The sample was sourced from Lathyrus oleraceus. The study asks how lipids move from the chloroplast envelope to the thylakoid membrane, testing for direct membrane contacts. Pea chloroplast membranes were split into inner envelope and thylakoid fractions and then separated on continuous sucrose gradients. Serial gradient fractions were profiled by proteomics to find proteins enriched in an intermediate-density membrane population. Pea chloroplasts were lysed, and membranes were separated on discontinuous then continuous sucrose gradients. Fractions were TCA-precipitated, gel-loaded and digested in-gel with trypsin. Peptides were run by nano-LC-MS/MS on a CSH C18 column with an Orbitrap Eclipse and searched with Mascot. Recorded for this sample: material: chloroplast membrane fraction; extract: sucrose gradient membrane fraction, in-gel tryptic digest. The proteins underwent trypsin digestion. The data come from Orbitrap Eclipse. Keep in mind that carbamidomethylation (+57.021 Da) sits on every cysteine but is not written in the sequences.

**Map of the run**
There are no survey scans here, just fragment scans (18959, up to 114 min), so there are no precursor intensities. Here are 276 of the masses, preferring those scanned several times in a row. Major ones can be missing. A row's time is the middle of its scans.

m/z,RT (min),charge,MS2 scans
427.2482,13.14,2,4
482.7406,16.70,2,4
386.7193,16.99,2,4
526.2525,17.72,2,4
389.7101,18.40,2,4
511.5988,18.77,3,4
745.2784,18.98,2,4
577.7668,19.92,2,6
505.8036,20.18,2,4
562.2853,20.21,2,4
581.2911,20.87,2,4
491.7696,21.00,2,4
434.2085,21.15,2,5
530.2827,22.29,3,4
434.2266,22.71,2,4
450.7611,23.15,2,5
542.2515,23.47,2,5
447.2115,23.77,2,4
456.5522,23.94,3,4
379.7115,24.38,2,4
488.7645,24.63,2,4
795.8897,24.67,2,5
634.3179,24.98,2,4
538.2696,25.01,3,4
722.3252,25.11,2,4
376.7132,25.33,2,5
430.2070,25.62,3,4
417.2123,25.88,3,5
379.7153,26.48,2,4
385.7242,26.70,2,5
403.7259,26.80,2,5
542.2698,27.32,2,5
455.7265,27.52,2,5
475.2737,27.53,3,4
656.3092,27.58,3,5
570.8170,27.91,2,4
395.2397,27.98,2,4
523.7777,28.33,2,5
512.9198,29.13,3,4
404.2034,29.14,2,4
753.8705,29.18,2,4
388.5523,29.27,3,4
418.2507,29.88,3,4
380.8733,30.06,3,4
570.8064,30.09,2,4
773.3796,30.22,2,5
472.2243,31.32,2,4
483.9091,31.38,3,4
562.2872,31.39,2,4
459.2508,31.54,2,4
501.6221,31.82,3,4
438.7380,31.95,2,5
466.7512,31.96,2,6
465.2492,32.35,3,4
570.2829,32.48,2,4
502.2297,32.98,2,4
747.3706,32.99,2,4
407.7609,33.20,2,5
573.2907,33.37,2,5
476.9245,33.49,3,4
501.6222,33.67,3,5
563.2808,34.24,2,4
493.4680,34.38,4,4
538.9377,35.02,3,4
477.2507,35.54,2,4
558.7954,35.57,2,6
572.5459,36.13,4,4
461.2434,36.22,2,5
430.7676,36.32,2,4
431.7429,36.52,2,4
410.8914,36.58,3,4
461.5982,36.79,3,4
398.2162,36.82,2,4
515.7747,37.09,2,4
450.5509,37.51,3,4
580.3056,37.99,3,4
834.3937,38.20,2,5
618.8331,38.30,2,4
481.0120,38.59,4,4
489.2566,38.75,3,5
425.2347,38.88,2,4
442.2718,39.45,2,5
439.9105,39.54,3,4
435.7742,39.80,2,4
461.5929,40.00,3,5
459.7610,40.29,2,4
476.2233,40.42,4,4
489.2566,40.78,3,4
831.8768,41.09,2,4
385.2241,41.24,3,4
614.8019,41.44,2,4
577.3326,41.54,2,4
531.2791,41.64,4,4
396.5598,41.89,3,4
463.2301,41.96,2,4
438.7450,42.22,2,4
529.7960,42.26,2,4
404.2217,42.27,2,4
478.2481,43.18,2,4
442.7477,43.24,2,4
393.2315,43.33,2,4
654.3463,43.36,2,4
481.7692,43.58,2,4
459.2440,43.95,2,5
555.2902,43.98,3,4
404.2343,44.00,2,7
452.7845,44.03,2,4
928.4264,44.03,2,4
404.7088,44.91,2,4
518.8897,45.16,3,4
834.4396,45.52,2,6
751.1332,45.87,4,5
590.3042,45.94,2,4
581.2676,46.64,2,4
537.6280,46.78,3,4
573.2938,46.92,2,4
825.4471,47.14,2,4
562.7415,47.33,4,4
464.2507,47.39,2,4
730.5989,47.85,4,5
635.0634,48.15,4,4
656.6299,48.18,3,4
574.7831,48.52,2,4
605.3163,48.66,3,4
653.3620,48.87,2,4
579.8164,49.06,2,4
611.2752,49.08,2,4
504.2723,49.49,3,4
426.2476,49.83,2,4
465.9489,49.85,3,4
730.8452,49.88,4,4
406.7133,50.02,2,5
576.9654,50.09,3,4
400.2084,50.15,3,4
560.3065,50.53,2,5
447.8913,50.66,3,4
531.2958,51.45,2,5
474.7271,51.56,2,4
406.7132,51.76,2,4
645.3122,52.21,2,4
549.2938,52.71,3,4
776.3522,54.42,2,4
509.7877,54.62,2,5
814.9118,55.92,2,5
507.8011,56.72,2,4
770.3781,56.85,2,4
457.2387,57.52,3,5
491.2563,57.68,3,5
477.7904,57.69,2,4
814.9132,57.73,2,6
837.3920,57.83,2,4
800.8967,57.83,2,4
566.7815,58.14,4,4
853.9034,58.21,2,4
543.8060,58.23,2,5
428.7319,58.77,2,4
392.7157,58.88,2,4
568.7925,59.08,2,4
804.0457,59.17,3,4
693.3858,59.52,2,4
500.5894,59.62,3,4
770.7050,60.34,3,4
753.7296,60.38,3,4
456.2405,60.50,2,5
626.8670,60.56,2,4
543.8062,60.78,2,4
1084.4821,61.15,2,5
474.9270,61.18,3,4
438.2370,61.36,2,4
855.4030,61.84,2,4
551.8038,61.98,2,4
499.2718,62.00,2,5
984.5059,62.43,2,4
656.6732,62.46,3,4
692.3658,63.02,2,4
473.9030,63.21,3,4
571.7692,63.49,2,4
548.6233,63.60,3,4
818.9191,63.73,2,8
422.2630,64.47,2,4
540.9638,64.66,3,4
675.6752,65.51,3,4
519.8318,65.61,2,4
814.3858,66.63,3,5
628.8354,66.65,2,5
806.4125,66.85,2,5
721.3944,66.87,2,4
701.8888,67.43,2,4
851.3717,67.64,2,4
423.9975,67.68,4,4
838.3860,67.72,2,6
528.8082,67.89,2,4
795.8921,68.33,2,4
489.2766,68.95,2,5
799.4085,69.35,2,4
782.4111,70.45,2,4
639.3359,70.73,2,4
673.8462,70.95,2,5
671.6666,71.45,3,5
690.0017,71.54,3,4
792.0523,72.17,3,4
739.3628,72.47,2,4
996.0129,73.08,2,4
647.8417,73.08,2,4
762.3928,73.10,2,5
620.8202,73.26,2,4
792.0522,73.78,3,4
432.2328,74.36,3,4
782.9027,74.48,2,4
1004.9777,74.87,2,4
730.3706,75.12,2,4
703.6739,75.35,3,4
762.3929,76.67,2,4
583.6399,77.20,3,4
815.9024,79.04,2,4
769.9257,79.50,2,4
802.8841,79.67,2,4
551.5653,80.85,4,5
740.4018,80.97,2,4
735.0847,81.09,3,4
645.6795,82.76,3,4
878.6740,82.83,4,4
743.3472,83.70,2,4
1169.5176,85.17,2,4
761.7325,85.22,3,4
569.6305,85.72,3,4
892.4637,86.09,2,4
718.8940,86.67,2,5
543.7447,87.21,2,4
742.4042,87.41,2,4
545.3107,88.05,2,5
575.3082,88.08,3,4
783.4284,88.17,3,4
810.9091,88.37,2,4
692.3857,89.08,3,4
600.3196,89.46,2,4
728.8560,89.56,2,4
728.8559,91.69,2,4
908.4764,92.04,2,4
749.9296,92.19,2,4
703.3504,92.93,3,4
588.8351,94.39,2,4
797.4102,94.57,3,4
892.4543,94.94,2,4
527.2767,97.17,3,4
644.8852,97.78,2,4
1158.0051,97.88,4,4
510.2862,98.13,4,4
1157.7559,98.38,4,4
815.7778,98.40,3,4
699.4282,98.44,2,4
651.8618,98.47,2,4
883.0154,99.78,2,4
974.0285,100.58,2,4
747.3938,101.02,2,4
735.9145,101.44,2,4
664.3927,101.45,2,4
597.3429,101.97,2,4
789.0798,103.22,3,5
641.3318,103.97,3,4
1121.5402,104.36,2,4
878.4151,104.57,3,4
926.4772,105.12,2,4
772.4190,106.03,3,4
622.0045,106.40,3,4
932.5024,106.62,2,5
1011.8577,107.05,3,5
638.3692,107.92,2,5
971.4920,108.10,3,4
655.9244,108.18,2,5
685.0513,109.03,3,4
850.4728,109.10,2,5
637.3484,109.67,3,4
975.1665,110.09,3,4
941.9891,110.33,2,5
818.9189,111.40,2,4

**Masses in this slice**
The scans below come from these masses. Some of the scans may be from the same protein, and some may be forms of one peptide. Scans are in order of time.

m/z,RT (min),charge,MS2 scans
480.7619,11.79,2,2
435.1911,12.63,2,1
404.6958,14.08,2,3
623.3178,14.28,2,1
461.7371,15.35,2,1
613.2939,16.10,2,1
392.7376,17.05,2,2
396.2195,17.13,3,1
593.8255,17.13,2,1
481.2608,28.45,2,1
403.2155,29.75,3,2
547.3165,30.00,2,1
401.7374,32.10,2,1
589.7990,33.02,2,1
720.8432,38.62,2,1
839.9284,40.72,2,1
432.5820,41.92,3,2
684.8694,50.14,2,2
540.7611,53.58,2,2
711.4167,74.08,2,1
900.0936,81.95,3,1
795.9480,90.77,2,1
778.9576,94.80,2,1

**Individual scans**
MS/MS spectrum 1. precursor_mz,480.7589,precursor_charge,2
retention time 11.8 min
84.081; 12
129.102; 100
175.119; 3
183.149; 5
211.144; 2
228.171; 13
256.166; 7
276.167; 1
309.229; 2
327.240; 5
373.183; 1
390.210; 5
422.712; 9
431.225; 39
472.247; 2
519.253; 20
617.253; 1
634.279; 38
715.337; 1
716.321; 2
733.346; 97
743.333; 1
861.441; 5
What each peak is: 175.119 y1, 276.167 y2, 390.210 y3, 519.253 y4, 634.279 y5, 733.346 y6, 861.441 y7, 431.225 y7^2+, 228.171 b2, 327.240 b3, 373.183 y3-17, 617.253 y5-17, 715.337 y6-18, 716.321 y6-17, 422.712 y7-17^2+, 211.144 b2-17, 309.229 b3-18, 472.247 parent-17^2+, 84.081 Imm-K-17
Putative peptide: VKVDENTR - 99%
Source protein: Large ribosomal subunit protein uL6c (KIW84_012907, A0A9D5GXB0)

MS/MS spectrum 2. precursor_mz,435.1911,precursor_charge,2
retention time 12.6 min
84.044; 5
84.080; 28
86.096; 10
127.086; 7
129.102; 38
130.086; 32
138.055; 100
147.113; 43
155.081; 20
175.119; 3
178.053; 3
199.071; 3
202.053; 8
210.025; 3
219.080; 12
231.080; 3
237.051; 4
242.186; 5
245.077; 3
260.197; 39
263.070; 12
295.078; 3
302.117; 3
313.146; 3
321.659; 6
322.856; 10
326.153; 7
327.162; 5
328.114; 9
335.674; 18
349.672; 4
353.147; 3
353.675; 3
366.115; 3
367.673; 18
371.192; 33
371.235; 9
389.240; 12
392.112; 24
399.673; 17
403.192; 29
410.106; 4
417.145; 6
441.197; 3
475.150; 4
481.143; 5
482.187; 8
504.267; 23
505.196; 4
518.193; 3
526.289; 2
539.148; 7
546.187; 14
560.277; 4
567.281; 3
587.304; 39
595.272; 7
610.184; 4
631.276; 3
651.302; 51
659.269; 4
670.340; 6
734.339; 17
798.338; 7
What each peak is: 147.113 y1, 260.197 y2, 389.240 y3, 504.267 y4, 651.302 y5, 326.153 y5^2+, 798.338 y6, 399.673 y6^2+, 219.080 b2, 366.115 b3, 481.143 b4, 610.184 b5, 129.102 y1-18, 130.086 y1-17, 242.186 y2-18, 587.304 y5-64, 734.339 y6-64, 367.673 y6-64^2+, 155.081 b2-64, 302.117 b3-64, 417.145 b4-64, 546.187 b5-64, 659.269 b6-64, 403.192 parent-64^2+, 392.112 int. M(ox)DE, 410.106 int. M(ox)M(ox)D, 505.196 int. M(ox)DEL, 539.148 int. M(ox)M(ox)DE, 84.044 Imm-E-18, 84.080 Imm-K-17, 86.096 Imm-L/I
Putative peptide: AM(ox)M(ox)DELK - 99%
Source protein: signal-recognition-particle GTPase (KIW84_031312, A0A9D4XQV9)

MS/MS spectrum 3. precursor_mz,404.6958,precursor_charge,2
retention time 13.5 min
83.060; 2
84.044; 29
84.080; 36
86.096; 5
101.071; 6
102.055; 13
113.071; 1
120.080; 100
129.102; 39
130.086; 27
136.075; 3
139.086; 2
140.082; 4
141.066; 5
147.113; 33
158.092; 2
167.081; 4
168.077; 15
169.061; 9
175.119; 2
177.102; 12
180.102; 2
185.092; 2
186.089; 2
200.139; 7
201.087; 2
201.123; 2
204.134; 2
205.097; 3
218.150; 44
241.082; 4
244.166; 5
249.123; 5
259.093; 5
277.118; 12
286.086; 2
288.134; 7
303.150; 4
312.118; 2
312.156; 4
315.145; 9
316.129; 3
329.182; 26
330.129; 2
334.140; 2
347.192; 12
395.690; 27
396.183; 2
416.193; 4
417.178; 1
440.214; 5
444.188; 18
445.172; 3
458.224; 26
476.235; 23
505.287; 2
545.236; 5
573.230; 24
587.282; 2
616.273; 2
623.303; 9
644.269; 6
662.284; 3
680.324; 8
What each peak is: 147.113 y1, 218.150 y2, 347.192 y3, 476.235 y4, 623.303 y5, 312.156 y5^2+, 680.324 y6, 186.089 b2, 662.284 b6, 129.102 y1-18, 130.086 y1-17, 200.139 y2-18, 201.123 y2-17, 329.182 y3-18, 458.224 y4-18, 303.150 y5-18^2+, 168.077 b2-18, 169.061 b2-17, 315.145 b3-18, 316.129 b3-17, 444.188 b4-18, 445.172 b4-17, 573.230 b5-18, 644.269 b6-18, 101.071 a1, 158.092 a2, 395.690 parent-18^2+, 396.183 parent-17^2+, 177.102 int. GF-28, 201.087 int. EA, 205.097 int. GF, 241.082 int. EE-18, 249.123 int. FE-28, 259.093 int. EE, 277.118 int. FE, 312.118 int. EEA-18, 330.129 int. EEA, 334.140 int. GFE, 84.044 Imm-E-18, 84.080 Imm-K-17, 102.055 Imm-E, 120.080 Imm-F
Putative peptide: QGFEEAK - 99%
Source protein: signal-recognition-particle GTPase (KIW84_031312, A0A9D4XQV9)

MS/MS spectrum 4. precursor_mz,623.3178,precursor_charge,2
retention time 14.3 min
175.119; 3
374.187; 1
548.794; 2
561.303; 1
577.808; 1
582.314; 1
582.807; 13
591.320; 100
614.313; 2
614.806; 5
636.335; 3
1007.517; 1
What each peak is: 175.119 y1, 1007.517 b9-64, 591.320 parent-64^2+, 614.313 parent-18^2+, 614.806 parent-17^2+
Putative peptide: RANQM(ox)HGLFR - 60%
Source protein: Large ribosomal subunit protein uL6c (KIW84_012907, A0A9D5GXB0), if the peptide is right

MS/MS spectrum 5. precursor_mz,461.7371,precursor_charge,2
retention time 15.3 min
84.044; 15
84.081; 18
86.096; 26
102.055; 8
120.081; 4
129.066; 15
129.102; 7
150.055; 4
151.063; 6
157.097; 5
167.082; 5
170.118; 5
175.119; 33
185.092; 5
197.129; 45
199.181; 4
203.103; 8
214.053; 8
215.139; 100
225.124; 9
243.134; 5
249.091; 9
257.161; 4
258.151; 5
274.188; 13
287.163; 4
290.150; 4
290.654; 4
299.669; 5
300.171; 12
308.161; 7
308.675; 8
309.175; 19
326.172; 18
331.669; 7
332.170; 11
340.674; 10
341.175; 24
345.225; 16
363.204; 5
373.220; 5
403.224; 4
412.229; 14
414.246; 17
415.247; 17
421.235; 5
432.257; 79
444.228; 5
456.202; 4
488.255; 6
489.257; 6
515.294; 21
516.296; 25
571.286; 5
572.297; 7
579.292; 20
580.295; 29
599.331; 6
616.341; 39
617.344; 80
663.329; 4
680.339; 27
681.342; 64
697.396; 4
What each peak is: 175.119 y1, 274.188 y2, 345.225 y3, 432.257 y4, 579.292 y5, 290.150 y5^2+, 680.339 y6, 340.674 y6^2+, 243.134 b2, 257.161 y2-17, 414.246 y4-18, 515.294 y5-64, 258.151 y5-64^2+, 616.341 y6-64, 308.675 y6-64^2+, 331.669 y6-18^2+, 225.124 b2-18, 326.172 b3-18, 102.055 a1, 215.139 a2, 84.044 Imm-E-18, 86.096 Imm-L/I
Putative peptide: EITM(ox)SAVR - 99%
Source protein: Phosphoenolpyruvate carboxylase 4 (KIW84_013924, A0A9D5BLR0)

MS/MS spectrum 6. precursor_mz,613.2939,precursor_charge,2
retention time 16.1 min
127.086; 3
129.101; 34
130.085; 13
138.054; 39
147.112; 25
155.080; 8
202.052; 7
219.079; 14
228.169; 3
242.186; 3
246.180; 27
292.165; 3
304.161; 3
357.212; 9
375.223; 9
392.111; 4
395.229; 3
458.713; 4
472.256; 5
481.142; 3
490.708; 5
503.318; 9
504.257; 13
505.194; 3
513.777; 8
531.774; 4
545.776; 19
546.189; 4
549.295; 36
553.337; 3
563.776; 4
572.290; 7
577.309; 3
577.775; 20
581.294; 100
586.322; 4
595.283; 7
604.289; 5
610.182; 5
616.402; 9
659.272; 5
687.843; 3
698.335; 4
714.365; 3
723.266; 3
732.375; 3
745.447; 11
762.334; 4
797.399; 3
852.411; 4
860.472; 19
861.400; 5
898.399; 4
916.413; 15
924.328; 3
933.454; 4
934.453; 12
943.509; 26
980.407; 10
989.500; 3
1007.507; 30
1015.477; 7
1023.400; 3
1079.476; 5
Compared with scan 2, this peptide measures about 356.21 Da heavier. The peaks in common include scan 2's b2, b4, b5 and y1. Shifted by that mass, divided by the ion's charge: that scan's y2 to 616.402 (y5 here), y3 to 745.447 (y6 here), y4 to 860.472 (y7 here), y5 to 1007.507 (y8 here), y5^2+ to 504.257 (y8^2+ here).
What each peak is: 147.112 y1, 246.180 y2, 375.223 y3, 503.318 y4, 616.402 y5, 745.447 y6, 860.472 y7, 1007.507 y8, 504.257 y8^2+, 577.775 y9^2+, 219.079 b2, 481.142 b4, 610.182 b5, 723.266 b6, 980.407 b8, 490.708 b8^2+, 1079.476 b9, 129.101 y1-18, 130.085 y1-17, 228.169 y2-18, 357.212 y3-18, 943.509 y8-64, 989.500 y8-18, 472.256 y8-64^2+, 545.776 y9-64^2+, 155.080 b2-64, 546.189 b5-64, 659.272 b6-64, 916.413 b8-64, 1015.477 b9-64, 581.294 parent-64^2+, 604.289 parent-18^2+, 392.111 int. M(ox)DE, 505.194 int. M(ox)DEL
Putative peptide: AM(ox)M(ox)DELKEVK - 99%
Source protein: signal-recognition-particle GTPase (KIW84_031312, A0A9D4XQV9)

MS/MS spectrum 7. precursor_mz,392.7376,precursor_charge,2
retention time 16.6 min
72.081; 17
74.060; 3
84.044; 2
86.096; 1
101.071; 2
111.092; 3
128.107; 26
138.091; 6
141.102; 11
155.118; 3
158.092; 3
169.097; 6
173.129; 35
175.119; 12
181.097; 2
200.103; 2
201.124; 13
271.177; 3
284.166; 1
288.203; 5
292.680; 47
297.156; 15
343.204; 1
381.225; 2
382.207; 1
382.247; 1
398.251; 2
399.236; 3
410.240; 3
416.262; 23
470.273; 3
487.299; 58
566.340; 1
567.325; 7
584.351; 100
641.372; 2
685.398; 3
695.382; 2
What each peak is: 175.119 y1, 288.203 y2, 416.262 y3, 487.299 y4, 584.351 y5, 292.680 y5^2+, 685.398 y6, 343.204 y6^2+, 201.124 b2, 158.092 y1-17, 271.177 y2-17, 398.251 y3-18, 399.236 y3-17, 470.273 y4-17, 567.325 y5-17, 284.166 y5-17^2+, 173.129 a2, 141.102 int. PA-28, 169.097 int. PA, 200.103 int. AQ, 297.156 int. PAQ, 410.240 int. PAQI, 72.081 Imm-V, 74.060 Imm-T, 84.044 Imm-Q-17, 86.096 Imm-L/I, 101.071 Imm-Q
Putative peptide: VTPAQIR - 99%
Source protein: signal-recognition-particle GTPase (KIW84_031312, A0A9D4XQV9)

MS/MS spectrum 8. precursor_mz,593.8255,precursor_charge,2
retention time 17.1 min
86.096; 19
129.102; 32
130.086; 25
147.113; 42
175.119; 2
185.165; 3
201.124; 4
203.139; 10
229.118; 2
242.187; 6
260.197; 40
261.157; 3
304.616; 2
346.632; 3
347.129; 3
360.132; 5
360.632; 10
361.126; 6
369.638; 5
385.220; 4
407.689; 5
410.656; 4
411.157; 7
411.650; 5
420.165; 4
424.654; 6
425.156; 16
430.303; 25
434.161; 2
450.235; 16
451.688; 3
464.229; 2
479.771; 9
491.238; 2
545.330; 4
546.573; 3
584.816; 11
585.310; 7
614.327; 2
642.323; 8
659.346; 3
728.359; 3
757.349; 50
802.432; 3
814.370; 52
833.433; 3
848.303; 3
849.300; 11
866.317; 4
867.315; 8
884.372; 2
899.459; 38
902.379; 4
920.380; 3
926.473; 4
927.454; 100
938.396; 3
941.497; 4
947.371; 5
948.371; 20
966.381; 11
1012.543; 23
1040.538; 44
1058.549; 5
What each peak is: 147.113 y1, 260.197 y2, 430.303 y4, 545.330 y5, 802.432 y7, 479.771 y8^2+, 229.118 b2, 385.220 b3, 642.323 b5, 757.349 b6, 814.370 b7, 407.689 b7^2+, 927.454 b8, 464.229 b8^2+, 1040.538 b9, 129.102 y1-18, 130.086 y1-17, 242.187 y2-18, 201.124 a2, 614.327 a5, 899.459 a8, 1012.543 a9, 584.816 parent-18^2+, 585.310 parent-17^2+, 86.096 Imm-L/I
Putative peptide: VERQEDGILK - 99%
Source protein: Large ribosomal subunit protein uL6c (KIW84_012907, A0A9D5GXB0)

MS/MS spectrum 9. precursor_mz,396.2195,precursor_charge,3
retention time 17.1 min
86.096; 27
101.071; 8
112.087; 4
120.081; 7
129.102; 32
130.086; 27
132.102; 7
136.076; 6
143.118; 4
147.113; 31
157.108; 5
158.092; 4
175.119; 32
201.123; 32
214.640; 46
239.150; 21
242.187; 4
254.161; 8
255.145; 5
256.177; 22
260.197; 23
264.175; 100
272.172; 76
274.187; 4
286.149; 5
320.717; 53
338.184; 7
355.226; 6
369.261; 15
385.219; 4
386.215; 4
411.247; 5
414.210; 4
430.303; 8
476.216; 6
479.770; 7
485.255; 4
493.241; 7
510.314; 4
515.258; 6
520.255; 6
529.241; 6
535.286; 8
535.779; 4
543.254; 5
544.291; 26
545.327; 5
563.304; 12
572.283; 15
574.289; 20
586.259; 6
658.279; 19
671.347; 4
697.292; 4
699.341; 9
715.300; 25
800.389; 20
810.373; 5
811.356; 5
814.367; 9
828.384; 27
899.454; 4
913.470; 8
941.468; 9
The same neutral mass as scan 8, at another charge and at about the same time. Recurring here: scan 8's b3, b7, y1, y2, y4, y5 and y8^2+.
What each peak is: 147.113 y1, 260.197 y2, 430.303 y4, 545.327 y5, 479.770 y8^2+, 544.291 y9^2+, 385.219 b3, 814.367 b7, 129.102 y1-18, 130.086 y1-17, 242.187 y2-18, 535.286 y9-18^2+, 535.779 y9-17^2+, 201.123 a2, 414.210 int. ERQ, 543.254 int. ERQE, 86.096 Imm-L/I, 101.071 Imm-Q, 112.087 Imm-R-17
Putative peptide: VERQEDGILK - 99%
Source protein: Large ribosomal subunit protein uL6c (KIW84_012907, A0A9D5GXB0)

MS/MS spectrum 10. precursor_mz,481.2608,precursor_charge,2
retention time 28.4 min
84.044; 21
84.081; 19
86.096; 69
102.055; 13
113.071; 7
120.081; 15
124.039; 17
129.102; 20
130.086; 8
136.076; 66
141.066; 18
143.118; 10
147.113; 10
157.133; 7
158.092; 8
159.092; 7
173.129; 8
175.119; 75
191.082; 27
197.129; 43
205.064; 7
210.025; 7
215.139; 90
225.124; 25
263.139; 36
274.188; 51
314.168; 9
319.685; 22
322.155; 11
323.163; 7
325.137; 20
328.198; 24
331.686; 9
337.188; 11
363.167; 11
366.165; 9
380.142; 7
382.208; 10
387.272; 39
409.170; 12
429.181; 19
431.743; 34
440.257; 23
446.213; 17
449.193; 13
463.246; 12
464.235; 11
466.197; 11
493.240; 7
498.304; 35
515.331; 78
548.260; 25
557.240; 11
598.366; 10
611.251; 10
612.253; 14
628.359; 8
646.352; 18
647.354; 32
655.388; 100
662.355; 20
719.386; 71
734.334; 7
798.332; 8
What each peak is: 175.119 y1, 274.188 y2, 387.272 y3, 515.331 y4, 331.686 y5^2+, 719.386 y6, 158.092 y1-17, 498.304 y4-17, 598.366 y5-64, 655.388 y6-64, 225.124 b2-18, 429.181 b4-18, 557.240 b5-18, 102.055 a1, 215.139 a2, 205.064 int. GM(ox), 84.044 Imm-E-18, 86.096 Imm-L/I
Putative peptide: ELGM(ox)QIVR - 99%
Source protein: RNA helicase (KIW84_010368, A0A9D4YJW1)

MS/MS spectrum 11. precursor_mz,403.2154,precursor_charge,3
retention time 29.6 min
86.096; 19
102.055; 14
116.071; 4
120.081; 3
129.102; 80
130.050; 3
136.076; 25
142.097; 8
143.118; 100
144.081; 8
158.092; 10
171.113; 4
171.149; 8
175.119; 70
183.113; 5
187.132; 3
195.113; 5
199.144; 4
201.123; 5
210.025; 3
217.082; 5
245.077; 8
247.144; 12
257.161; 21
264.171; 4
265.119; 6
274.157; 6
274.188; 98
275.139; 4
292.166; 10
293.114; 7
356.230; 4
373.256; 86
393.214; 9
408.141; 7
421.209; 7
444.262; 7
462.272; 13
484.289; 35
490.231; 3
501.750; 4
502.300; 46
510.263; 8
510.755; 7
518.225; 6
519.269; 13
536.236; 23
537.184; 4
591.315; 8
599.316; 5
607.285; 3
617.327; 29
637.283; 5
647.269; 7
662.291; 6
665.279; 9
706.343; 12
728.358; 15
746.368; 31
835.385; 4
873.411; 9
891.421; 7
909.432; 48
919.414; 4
What each peak is: 175.119 y1, 274.188 y2, 373.256 y3, 187.132 y3^2+, 502.300 y4, 617.327 y5, 746.368 y6, 909.432 y7, 519.269 y8^2+, 171.113 b2, 462.272 b4, 591.315 b5, 706.343 b6, 835.385 b7, 158.092 y1-17, 257.161 y2-17, 356.230 y3-17, 484.289 y4-18, 599.316 y5-18, 728.358 y6-18, 891.421 y7-18, 510.263 y8-18^2+, 510.755 y8-17^2+, 444.262 b4-18, 143.118 a2, 171.149 int. VV-28, 199.144 int. VV, 217.082 int. ED-28, 245.077 int. ED, 264.171 int. KY-28, 265.119 int. YE-28, 292.166 int. KY, 293.114 int. YE, 408.141 int. YED, 421.209 int. KYE, 536.236 int. KYED, 537.184 int. YEDE, 86.096 Imm-L/I, 102.055 Imm-E, 136.076 Imm-Y
Putative peptide: GIKYEDEVVR - 99%
Source protein: Large ribosomal subunit protein uL6c (KIW84_012907, A0A9D5GXB0)

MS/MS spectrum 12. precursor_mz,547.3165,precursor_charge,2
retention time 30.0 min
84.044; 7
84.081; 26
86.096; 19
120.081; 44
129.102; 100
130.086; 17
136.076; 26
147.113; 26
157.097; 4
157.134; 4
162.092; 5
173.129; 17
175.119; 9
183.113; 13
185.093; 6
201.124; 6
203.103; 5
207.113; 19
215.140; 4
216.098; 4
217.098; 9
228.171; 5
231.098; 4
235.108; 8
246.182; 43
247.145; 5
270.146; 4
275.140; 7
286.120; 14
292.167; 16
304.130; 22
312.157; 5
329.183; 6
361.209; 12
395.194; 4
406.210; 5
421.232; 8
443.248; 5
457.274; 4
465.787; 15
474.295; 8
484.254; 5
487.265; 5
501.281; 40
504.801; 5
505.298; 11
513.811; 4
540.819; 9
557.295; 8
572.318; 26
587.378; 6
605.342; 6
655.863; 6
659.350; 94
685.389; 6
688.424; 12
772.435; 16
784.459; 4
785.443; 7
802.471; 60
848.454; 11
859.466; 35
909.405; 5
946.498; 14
What each peak is: 147.113 y1, 246.182 y2, 361.209 y3, 474.295 y4, 587.378 y5, 688.424 y6, 802.471 y7, 465.787 y8^2+, 292.167 b2, 406.210 b3, 848.454 b7, 129.102 y1-18, 130.086 y1-17, 228.171 y2-18, 784.459 y7-18, 785.443 y7-17, 275.140 b2-17, 329.183 int. NTL, 443.248 int. TLID, 84.081 Imm-K-17, 86.096 Imm-L/I, 136.076 Imm-Y
Putative peptide: YKNTLIDVK - 99%
Source protein: Voltage-dependent anion-selective channel protein 2 (KIW84_025012, A0A9D4YH14)

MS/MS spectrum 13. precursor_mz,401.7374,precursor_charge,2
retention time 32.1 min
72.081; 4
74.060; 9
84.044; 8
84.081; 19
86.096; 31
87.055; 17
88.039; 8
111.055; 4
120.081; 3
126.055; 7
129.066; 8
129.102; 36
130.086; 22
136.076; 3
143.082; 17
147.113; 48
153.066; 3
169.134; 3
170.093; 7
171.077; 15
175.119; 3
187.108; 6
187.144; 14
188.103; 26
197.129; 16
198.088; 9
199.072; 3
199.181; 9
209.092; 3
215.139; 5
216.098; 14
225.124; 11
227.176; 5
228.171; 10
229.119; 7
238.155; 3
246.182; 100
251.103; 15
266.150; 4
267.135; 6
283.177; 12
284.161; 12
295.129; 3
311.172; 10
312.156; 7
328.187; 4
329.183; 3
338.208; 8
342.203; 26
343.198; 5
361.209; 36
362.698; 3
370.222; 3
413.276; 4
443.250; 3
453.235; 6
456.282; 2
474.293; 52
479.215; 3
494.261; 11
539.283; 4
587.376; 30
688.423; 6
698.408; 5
Relative to scan 12, the neutral mass is about 291.16 Da lighter. The peaks in common include scan 12's y1, y2, y3, y4, y5 and y6.
What each peak is: 147.113 y1, 246.182 y2, 361.209 y3, 474.293 y4, 587.376 y5, 688.423 y6, 216.098 b2, 329.183 b3, 129.102 y1-18, 130.086 y1-17, 228.171 y2-18, 343.198 y3-18, 456.282 y4-18, 198.088 b2-18, 199.072 b2-17, 311.172 b3-18, 312.156 b3-17, 539.283 b5-18, 87.055 a1, 188.103 a2, 187.144 int. TL-28, 197.129 int. TL-18, 199.181 int. LI-28, 215.139 int. TL, 227.176 int. LI, 229.119 int. ID, 328.187 int. IDV, 342.203 int. LID, 443.250 int. TLID, 72.081 Imm-V, 74.060 Imm-T, 84.081 Imm-K-17, 86.096 Imm-L/I, 88.039 Imm-D
Putative peptide: NTLIDVK - 99%
Source protein: Voltage-dependent anion-selective channel protein 2 (KIW84_025012, A0A9D4YH14)

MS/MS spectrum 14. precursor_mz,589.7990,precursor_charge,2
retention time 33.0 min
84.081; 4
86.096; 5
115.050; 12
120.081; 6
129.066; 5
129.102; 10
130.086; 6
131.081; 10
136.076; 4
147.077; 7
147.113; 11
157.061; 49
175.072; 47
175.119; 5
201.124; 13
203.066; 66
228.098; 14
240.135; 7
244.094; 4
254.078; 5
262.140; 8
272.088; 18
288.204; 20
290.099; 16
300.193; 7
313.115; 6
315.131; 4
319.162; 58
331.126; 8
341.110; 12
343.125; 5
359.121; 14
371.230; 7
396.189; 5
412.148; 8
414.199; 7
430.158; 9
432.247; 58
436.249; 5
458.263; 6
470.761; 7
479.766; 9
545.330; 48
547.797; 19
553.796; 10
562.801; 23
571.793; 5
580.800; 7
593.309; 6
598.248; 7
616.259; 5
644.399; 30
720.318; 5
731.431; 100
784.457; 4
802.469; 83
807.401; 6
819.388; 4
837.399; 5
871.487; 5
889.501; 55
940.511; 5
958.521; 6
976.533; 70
What each peak is: 147.113 y1, 262.140 y2, 319.162 y3, 432.247 y4, 545.330 y5, 644.399 y6, 731.431 y7, 802.469 y8, 889.501 y9, 976.533 y10, 203.066 b2, 290.099 b3, 129.102 y1-18, 130.086 y1-17, 784.457 y8-18, 871.487 y9-18, 436.249 y9-18^2+, 958.521 y10-18, 479.766 y10-18^2+, 272.088 b3-18, 359.121 b4-18, 430.158 b5-18, 616.259 b7-18, 175.072 a2, 580.800 parent-18^2+, 300.193 int. SVI, 371.230 int. ASVI, 84.081 Imm-K-17, 86.096 Imm-L/I
Putative peptide: SDSSASVIIGDK - 99%
Source protein: Voltage-dependent anion-selective channel protein 2 (KIW84_025012, A0A9D4YH14)

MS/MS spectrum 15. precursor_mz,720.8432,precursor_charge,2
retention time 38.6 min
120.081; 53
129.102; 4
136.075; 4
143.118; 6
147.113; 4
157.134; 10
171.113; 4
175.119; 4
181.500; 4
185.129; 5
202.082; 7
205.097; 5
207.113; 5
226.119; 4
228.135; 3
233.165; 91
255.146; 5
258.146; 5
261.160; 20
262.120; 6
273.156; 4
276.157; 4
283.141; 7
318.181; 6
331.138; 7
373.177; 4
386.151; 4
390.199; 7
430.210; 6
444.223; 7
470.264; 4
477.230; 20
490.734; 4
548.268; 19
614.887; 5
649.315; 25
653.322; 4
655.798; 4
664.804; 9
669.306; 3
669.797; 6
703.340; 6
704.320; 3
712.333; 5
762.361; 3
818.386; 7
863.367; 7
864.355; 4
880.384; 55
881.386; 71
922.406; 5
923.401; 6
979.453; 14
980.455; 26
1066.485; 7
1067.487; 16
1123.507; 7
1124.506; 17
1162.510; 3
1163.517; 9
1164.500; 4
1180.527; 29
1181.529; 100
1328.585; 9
What each peak is: 147.113 y1, 276.157 y2, 390.199 y3, 477.230 y4, 548.268 y5, 649.315 y6, 880.384 y8, 979.453 y9, 1066.485 y10, 1123.507 y11, 1180.527 y12, 261.160 b2, 318.181 b3, 129.102 y1-18, 258.146 y2-18, 373.177 y3-17, 1162.510 y12-18, 444.223 b5-18, 233.165 a2, 712.333 parent-17^2+, 202.082 int. SN, 205.097 int. FG, 262.120 int. FGG, 120.081 Imm-F
Putative peptide: LFGGSVCATASNEK - 99%
Source protein: Uncharacterized protein (KIW84_032485, A0A9D5B1X2)

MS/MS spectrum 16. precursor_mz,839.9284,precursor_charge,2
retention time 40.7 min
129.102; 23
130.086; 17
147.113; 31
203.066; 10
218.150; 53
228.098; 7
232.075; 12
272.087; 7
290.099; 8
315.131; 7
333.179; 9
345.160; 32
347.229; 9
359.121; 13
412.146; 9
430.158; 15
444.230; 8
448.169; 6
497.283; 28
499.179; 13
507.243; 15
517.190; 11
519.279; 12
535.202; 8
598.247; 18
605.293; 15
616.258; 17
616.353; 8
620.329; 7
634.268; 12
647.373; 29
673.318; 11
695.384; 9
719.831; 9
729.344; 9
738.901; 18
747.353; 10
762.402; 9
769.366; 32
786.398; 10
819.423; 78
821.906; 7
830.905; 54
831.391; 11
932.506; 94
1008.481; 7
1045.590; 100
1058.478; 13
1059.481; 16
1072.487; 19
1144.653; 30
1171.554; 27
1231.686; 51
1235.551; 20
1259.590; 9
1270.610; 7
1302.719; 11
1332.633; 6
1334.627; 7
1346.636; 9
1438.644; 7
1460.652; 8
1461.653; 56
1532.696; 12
Relative to scan 14, this peptide measures about 500.26 Da heavier. The peaks in common include that scan's b2, b3 and y1. Shifted by that mass: that scan's y2 to 762.402 (y7 here), y3 to 819.423 (y8 here), y4 to 932.506 (y9 here), y5 to 1045.590 (y10 here), y6 to 1144.653 (y11 here).
What each peak is: 147.113 y1, 347.229 y3, 519.279 y5, 647.373 y6, 762.402 y7, 819.423 y8, 932.506 y9, 1045.590 y10, 1144.653 y11, 1231.686 y12, 616.353 y12^2+, 1302.719 y13, 695.384 y14^2+, 738.901 y15^2+, 203.066 b2, 290.099 b3, 448.169 b5, 535.202 b6, 634.268 b7, 747.353 b8, 1332.633 b14, 129.102 y1-18, 130.086 y1-17, 272.087 b3-18, 359.121 b4-18, 430.158 b5-18, 517.190 b6-18, 616.258 b7-18, 729.344 b8-18
Putative peptide: SDSSASVIIGDKGDSIK - 99%
Source protein: Voltage-dependent anion-selective channel protein 2 (KIW84_025012, A0A9D4YH14)

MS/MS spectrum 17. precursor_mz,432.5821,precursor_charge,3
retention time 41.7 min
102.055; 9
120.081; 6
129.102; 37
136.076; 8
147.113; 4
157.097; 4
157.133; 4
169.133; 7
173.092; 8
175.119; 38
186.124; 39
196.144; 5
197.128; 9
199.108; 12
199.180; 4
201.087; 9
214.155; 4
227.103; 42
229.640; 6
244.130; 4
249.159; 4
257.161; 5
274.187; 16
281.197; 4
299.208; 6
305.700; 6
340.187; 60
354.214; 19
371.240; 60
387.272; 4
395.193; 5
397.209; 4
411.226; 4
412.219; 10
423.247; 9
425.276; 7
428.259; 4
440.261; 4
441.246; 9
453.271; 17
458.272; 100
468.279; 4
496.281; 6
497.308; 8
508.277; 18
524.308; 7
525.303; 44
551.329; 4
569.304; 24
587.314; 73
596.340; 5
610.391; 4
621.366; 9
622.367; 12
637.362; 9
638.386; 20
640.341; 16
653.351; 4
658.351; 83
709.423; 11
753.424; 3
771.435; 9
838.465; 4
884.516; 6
What each peak is: 175.119 y1, 274.187 y2, 371.240 y3, 458.272 y4, 229.640 y4^2+, 587.314 y5, 658.351 y6, 771.435 y7, 884.516 y8, 186.124 b2, 412.219 b4, 525.303 b5, 638.386 b6, 709.423 b7, 838.465 b8, 257.161 y2-17, 354.214 y3-17, 440.261 y4-18, 441.246 y4-17, 569.304 y5-18, 640.341 y6-18, 753.424 y7-18, 395.193 b4-17, 508.277 b5-17, 621.366 b6-17, 411.226 b8-17^2+, 497.308 a5, 610.391 a6, 169.133 int. PV-28, 173.092 int. AE-28, 197.128 int. PV, 199.108 int. PE-28, 201.087 int. AE, 227.103 int. PE, 340.187 int. PEL, 453.271 int. PELL, 468.279 int. KPEL, 524.308 int. PELLA, 653.351 int. PELLAE, 102.055 Imm-E
Putative peptide: GKPELLAESPVR - 98%
Source protein: signal-recognition-particle GTPase (KIW84_031312, A0A9D4XQV9)

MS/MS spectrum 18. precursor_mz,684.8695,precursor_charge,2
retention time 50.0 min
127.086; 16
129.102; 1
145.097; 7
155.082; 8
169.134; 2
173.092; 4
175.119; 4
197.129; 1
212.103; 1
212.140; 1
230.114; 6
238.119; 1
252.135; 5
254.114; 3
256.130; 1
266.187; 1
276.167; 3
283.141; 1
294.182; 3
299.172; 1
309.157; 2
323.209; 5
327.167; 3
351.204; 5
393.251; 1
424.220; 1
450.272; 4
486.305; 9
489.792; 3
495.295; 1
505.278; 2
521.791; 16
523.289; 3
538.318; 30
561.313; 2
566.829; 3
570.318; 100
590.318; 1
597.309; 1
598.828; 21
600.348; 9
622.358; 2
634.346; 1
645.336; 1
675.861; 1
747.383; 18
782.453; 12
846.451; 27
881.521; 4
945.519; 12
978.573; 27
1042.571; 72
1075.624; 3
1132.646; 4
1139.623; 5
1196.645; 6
What each peak is: 175.119 y1, 276.167 y2, 486.305 y4, 600.348 y5, 747.383 y6, 846.451 y7, 945.519 y8, 1042.571 y9, 521.791 y9^2+, 1139.623 y10, 570.318 y10^2+, 1196.645 y11, 598.828 y11^2+, 634.346 y12^2+, 173.092 b2, 230.114 b3, 327.167 b4, 424.220 b5, 523.289 b6, 622.358 b7, 782.453 y7-64, 881.521 y8-64, 978.573 y9-64, 489.792 y9-64^2+, 1075.624 y10-64, 538.318 y10-64^2+, 561.313 y10-18^2+, 1132.646 y11-64, 566.829 y11-64^2+, 590.318 y11-17^2+, 155.082 b2-18, 212.103 b3-18, 309.157 b4-18, 505.278 b6-18, 145.097 a2, 299.172 a4, 495.295 a6, 675.861 parent-18^2+, 169.134 int. PV-28, 197.129 int. PV, 252.135 int. GPP, 294.182 int. PPV, 351.204 int. GPPV, 393.251 int. PPVV
Putative peptide: TAGPPVVM(ox)NPITR - 99%
Source protein: Uncharacterized protein (KIW84_032485, A0A9D5B1X2)

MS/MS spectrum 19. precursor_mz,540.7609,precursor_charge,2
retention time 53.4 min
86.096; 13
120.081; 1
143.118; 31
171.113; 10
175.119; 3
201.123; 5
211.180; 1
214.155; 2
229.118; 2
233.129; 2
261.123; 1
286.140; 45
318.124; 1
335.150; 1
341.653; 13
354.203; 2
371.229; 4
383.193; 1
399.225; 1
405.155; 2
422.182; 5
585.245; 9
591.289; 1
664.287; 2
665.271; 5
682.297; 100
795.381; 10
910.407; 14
What each peak is: 175.119 y1, 335.150 y2, 422.182 y3, 585.245 y4, 682.297 y5, 341.653 y5^2+, 795.381 y6, 910.407 y7, 171.113 b2, 286.140 b3, 399.225 b4, 318.124 y2-17, 405.155 y3-17, 664.287 y5-18, 665.271 y5-17, 143.118 a2, 371.229 a4, 201.123 int. LD-28, 229.118 int. LD, 233.129 int. PY-28, 261.123 int. PY, 86.096 Imm-L/I
Putative peptide: GLDLPYSCR - 98%
Source protein: Ferredoxin-2 (Q7M258) (or a close relative)

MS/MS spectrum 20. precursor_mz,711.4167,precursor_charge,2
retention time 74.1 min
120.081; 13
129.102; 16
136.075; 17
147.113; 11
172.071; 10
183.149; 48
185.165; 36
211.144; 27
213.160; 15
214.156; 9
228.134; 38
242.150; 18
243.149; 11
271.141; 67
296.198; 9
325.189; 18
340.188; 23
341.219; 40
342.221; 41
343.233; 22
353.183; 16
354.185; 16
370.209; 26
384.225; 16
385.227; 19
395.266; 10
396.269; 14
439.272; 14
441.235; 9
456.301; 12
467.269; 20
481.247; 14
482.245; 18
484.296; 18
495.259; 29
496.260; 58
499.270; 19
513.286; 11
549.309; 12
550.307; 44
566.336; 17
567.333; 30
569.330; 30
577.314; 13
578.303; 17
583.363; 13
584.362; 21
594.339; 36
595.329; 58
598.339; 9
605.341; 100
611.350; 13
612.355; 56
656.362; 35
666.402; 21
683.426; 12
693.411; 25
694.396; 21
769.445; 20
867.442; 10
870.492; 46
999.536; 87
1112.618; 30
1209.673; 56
What each peak is: 147.113 y1, 343.233 y3, 569.330 y5, 656.362 y6, 769.445 y7, 385.227 y7^2+, 870.492 y8, 999.536 y9, 1112.618 y10, 1209.673 y11, 605.341 y11^2+, 213.160 b2, 129.102 y1-18, 185.165 a2, 340.188 int. PLE, 441.235 int. PLET
Putative peptide: IVPLETLSPEPVK - 99%
Source protein: RNA helicase (KIW84_010368, A0A9D4YJW1)

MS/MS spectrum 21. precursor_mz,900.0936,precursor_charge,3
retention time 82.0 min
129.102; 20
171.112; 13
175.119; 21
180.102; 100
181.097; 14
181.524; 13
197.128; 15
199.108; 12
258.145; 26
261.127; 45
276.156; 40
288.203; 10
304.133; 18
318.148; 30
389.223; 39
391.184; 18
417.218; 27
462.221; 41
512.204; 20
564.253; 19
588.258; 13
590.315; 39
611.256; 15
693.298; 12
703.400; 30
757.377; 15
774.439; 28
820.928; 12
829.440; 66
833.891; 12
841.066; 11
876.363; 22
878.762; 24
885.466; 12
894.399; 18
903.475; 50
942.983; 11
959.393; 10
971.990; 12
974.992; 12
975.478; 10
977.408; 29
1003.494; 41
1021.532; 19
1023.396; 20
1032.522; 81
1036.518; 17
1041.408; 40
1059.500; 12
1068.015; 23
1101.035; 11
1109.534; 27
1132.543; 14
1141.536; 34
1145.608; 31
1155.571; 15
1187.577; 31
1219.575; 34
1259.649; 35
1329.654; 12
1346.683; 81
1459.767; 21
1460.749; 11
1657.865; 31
What each peak is: 276.156 y2, 391.184 y3, 462.221 y4, 590.315 y5, 703.400 y6, 774.439 y7, 903.475 y8, 1032.522 y9, 1145.608 y10, 1259.649 y11, 1346.683 y12, 1459.767 y13, 1657.865 y15, 829.440 y15^2+, 974.992 y18^2+, 1003.494 y19^2+, 1068.015 y20^2+, 564.253 b5, 693.298 b6, 1041.408 b10, 129.102 y1-18, 258.145 y2-18, 885.466 y8-18, 1329.654 y12-17, 820.928 y15-17^2+, 942.983 y18-64^2+, 1059.500 y20-17^2+, 876.363 b9-18, 977.408 b10-64, 1023.396 b10-18, 878.762 parent-64^3+, 171.112 int. PT-28, 181.097 int. PT-18, 199.108 int. PT
Putative peptide: LMGVM(diox)EGGSM(ox)PTLSNLEEALKADEK - 65% or LM(diox)GVMEGGSM(ox)PTLSNLEEALKADEK - 25%
Source protein: signal-recognition-particle GTPase (KIW84_031312, A0A9D4XQV9)

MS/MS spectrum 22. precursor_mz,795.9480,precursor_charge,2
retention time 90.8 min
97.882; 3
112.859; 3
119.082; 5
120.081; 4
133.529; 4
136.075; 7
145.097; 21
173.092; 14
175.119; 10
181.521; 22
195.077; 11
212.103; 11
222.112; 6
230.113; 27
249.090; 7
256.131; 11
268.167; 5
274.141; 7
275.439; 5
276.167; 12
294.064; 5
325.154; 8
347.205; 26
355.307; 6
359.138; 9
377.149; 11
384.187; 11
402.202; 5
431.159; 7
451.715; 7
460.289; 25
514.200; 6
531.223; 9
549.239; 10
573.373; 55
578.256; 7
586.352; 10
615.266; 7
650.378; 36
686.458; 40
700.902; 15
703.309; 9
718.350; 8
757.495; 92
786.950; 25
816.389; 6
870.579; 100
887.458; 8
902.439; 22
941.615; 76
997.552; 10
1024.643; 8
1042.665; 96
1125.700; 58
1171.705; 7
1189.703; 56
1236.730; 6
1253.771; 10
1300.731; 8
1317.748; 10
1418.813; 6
What each peak is: 175.119 y1, 276.167 y2, 347.205 y3, 460.289 y4, 573.373 y5, 686.458 y6, 757.495 y7, 870.579 y8, 941.615 y9, 1042.665 y10, 1189.703 y11, 1317.748 y12, 1418.813 y13, 173.092 b2, 274.141 b3, 402.202 b4, 549.239 b5, 1125.700 y11-64, 586.352 y11-18^2+, 1300.731 y12-17, 650.378 y12-18^2+, 700.902 y13-18^2+, 256.131 b3-18, 384.187 b4-18, 531.223 b5-18, 703.309 b7-18, 816.389 b8-18, 145.097 a2, 786.950 parent-18^2+, 212.103 int. TQ-18, 230.113 int. TQ, 249.090 int. M(ox)T, 359.138 int. TQM(ox)-18, 377.149 int. TQM(ox)
Putative peptide: TATQM(ox)TALAILLATR - 99%
Source protein: Phosphoenolpyruvate carboxylase 4 (KIW84_013924, A0A9D5BLR0)

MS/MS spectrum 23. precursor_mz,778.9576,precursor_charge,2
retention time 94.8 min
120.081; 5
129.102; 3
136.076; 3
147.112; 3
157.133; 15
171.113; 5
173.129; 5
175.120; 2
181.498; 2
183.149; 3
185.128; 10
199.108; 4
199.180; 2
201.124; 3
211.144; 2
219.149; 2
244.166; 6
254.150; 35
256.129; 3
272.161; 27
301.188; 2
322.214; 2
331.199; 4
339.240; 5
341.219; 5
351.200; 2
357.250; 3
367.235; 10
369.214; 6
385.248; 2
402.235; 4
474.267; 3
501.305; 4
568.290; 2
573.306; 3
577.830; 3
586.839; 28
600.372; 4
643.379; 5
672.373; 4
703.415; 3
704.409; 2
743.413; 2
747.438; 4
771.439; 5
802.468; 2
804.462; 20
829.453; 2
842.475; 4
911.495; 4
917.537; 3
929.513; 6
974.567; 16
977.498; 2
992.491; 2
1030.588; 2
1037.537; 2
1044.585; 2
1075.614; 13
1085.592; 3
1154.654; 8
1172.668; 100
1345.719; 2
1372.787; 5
What each peak is: 147.112 y1, 244.166 y2, 331.199 y3, 402.235 y4, 501.305 y5, 600.372 y6, 747.438 y7, 804.462 y8, 917.537 y9, 974.567 y10, 1075.614 y11, 1172.668 y12, 586.839 y12^2+, 643.379 y13^2+, 1372.787 y14, 185.128 b2, 272.161 b3, 385.248 b4, 129.102 y1-18, 1154.654 y12-18, 577.830 y12-18^2+, 254.150 b3-18, 367.235 b4-18, 157.133 a2, 357.250 a4, 171.113 int. GI, 173.129 int. LS-28, 183.149 int. LP-28, 199.108 int. PT, 201.124 int. LS, 211.144 int. LP, 256.129 int. PTG, 369.214 int. LPTG, 573.306 int. PTGIGF, 120.081 Imm-F
Putative peptide: ALSLPTGIGFVVASPK - 99%
Source protein: alanine--glyoxylate transaminase (KIW84_042853, A0A9D5ATW1)

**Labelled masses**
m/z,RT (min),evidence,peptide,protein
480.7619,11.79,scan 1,VKVDENTR,Large ribosomal subunit protein uL6c (A0A9D5GXB0)
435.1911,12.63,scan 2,AM(ox)M(ox)DELK,signal-recognition-particle GTPase (A0A9D4XQV9)
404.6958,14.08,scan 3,QGFEEAK,signal-recognition-particle GTPase (A0A9D4XQV9)
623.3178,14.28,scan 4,RANQM(ox)HGLFR (uncertain),"Large ribosomal subunit protein uL6c (A0A9D5GXB0), if the peptide is right"
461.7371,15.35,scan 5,EITM(ox)SAVR,Phosphoenolpyruvate carboxylase 4 (A0A9D5BLR0)
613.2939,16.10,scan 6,AM(ox)M(ox)DELKEVK,signal-recognition-particle GTPase (A0A9D4XQV9)
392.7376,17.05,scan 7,VTPAQIR,signal-recognition-particle GTPase (A0A9D4XQV9)
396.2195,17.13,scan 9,VERQEDGILK,Large ribosomal subunit protein uL6c (A0A9D5GXB0)
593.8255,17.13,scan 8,VERQEDGILK,Large ribosomal subunit protein uL6c (A0A9D5GXB0)
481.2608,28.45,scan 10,ELGM(ox)QIVR,RNA helicase (A0A9D4YJW1)
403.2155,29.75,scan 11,GIKYEDEVVR,Large ribosomal subunit protein uL6c (A0A9D5GXB0)
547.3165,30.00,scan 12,YKNTLIDVK,Voltage-dependent anion-selective channel protein 2 (A0A9D4YH14)
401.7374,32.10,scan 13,NTLIDVK,Voltage-dependent anion-selective channel protein 2 (A0A9D4YH14)
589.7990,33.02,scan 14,SDSSASVIIGDK,Voltage-dependent anion-selective channel protein 2 (A0A9D4YH14)
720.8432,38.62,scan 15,LFGGSVCATASNEK,Uncharacterized protein (A0A9D5B1X2)
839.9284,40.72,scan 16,SDSSASVIIGDKGDSIK,Voltage-dependent anion-selective channel protein 2 (A0A9D4YH14)
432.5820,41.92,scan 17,GKPELLAESPVR,signal-recognition-particle GTPase (A0A9D4XQV9)
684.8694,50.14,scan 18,TAGPPVVM(ox)NPITR,Uncharacterized protein (A0A9D5B1X2)
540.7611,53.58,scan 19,GLDLPYSCR,Ferredoxin-2 (Q7M258) (or a close relative)
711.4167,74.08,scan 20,IVPLETLSPEPVK,RNA helicase (A0A9D4YJW1)
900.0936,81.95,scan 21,LMGVM(diox)EGGSM(ox)PTLSNLEEALKADEK (site uncertain),signal-recognition-particle GTPase (A0A9D4XQV9)
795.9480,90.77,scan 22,TATQM(ox)TALAILLATR,Phosphoenolpyruvate carboxylase 4 (A0A9D5BLR0)
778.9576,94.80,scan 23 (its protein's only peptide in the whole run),ALSLPTGIGFVVASPK,alanine--glyoxylate transaminase (A0A9D5ATW1) (rests on one peptide)

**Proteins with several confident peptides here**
- Scans 1, 8, 9 and 11: 3 peptides of Large ribosomal subunit protein uL6c (KIW84_012907, A0A9D5GXB0). These scans cover residues 109-118, 190-197 and 228-237 of its 247 residues. Scan 4 may belong here too.
- Scans 2, 3, 6, 7, 17 and 21: 6 peptides of signal-recognition-particle GTPase (KIW84_031312, A0A9D4XQV9). These scans cover residues 244-250, 270-279, 429-435, 457-468 and 500-524 of its 561 residues.
- Scans 5 and 22: 2 peptides of Phosphoenolpyruvate carboxylase 4 (KIW84_013924, A0A9D5BLR0). These scans cover residues 191-198 and 222-236 of its 664 residues.
- Scans 10 and 20: 2 peptides of RNA helicase (KIW84_010368, A0A9D4YJW1). These scans cover residues 207-214 and 349-361 of its 557 residues.
- Scans 12, 13, 14 and 16: 4 peptides of Voltage-dependent anion-selective channel protein 2 (KIW84_025012, A0A9D4YH14). These scans cover residues 94-102 and 199-215 of its 308 residues.
- Scans 15 and 18: 2 peptides of Uncharacterized protein (KIW84_032485, A0A9D5B1X2). These scans cover residues 67-80 and 95-107 of its 117 residues.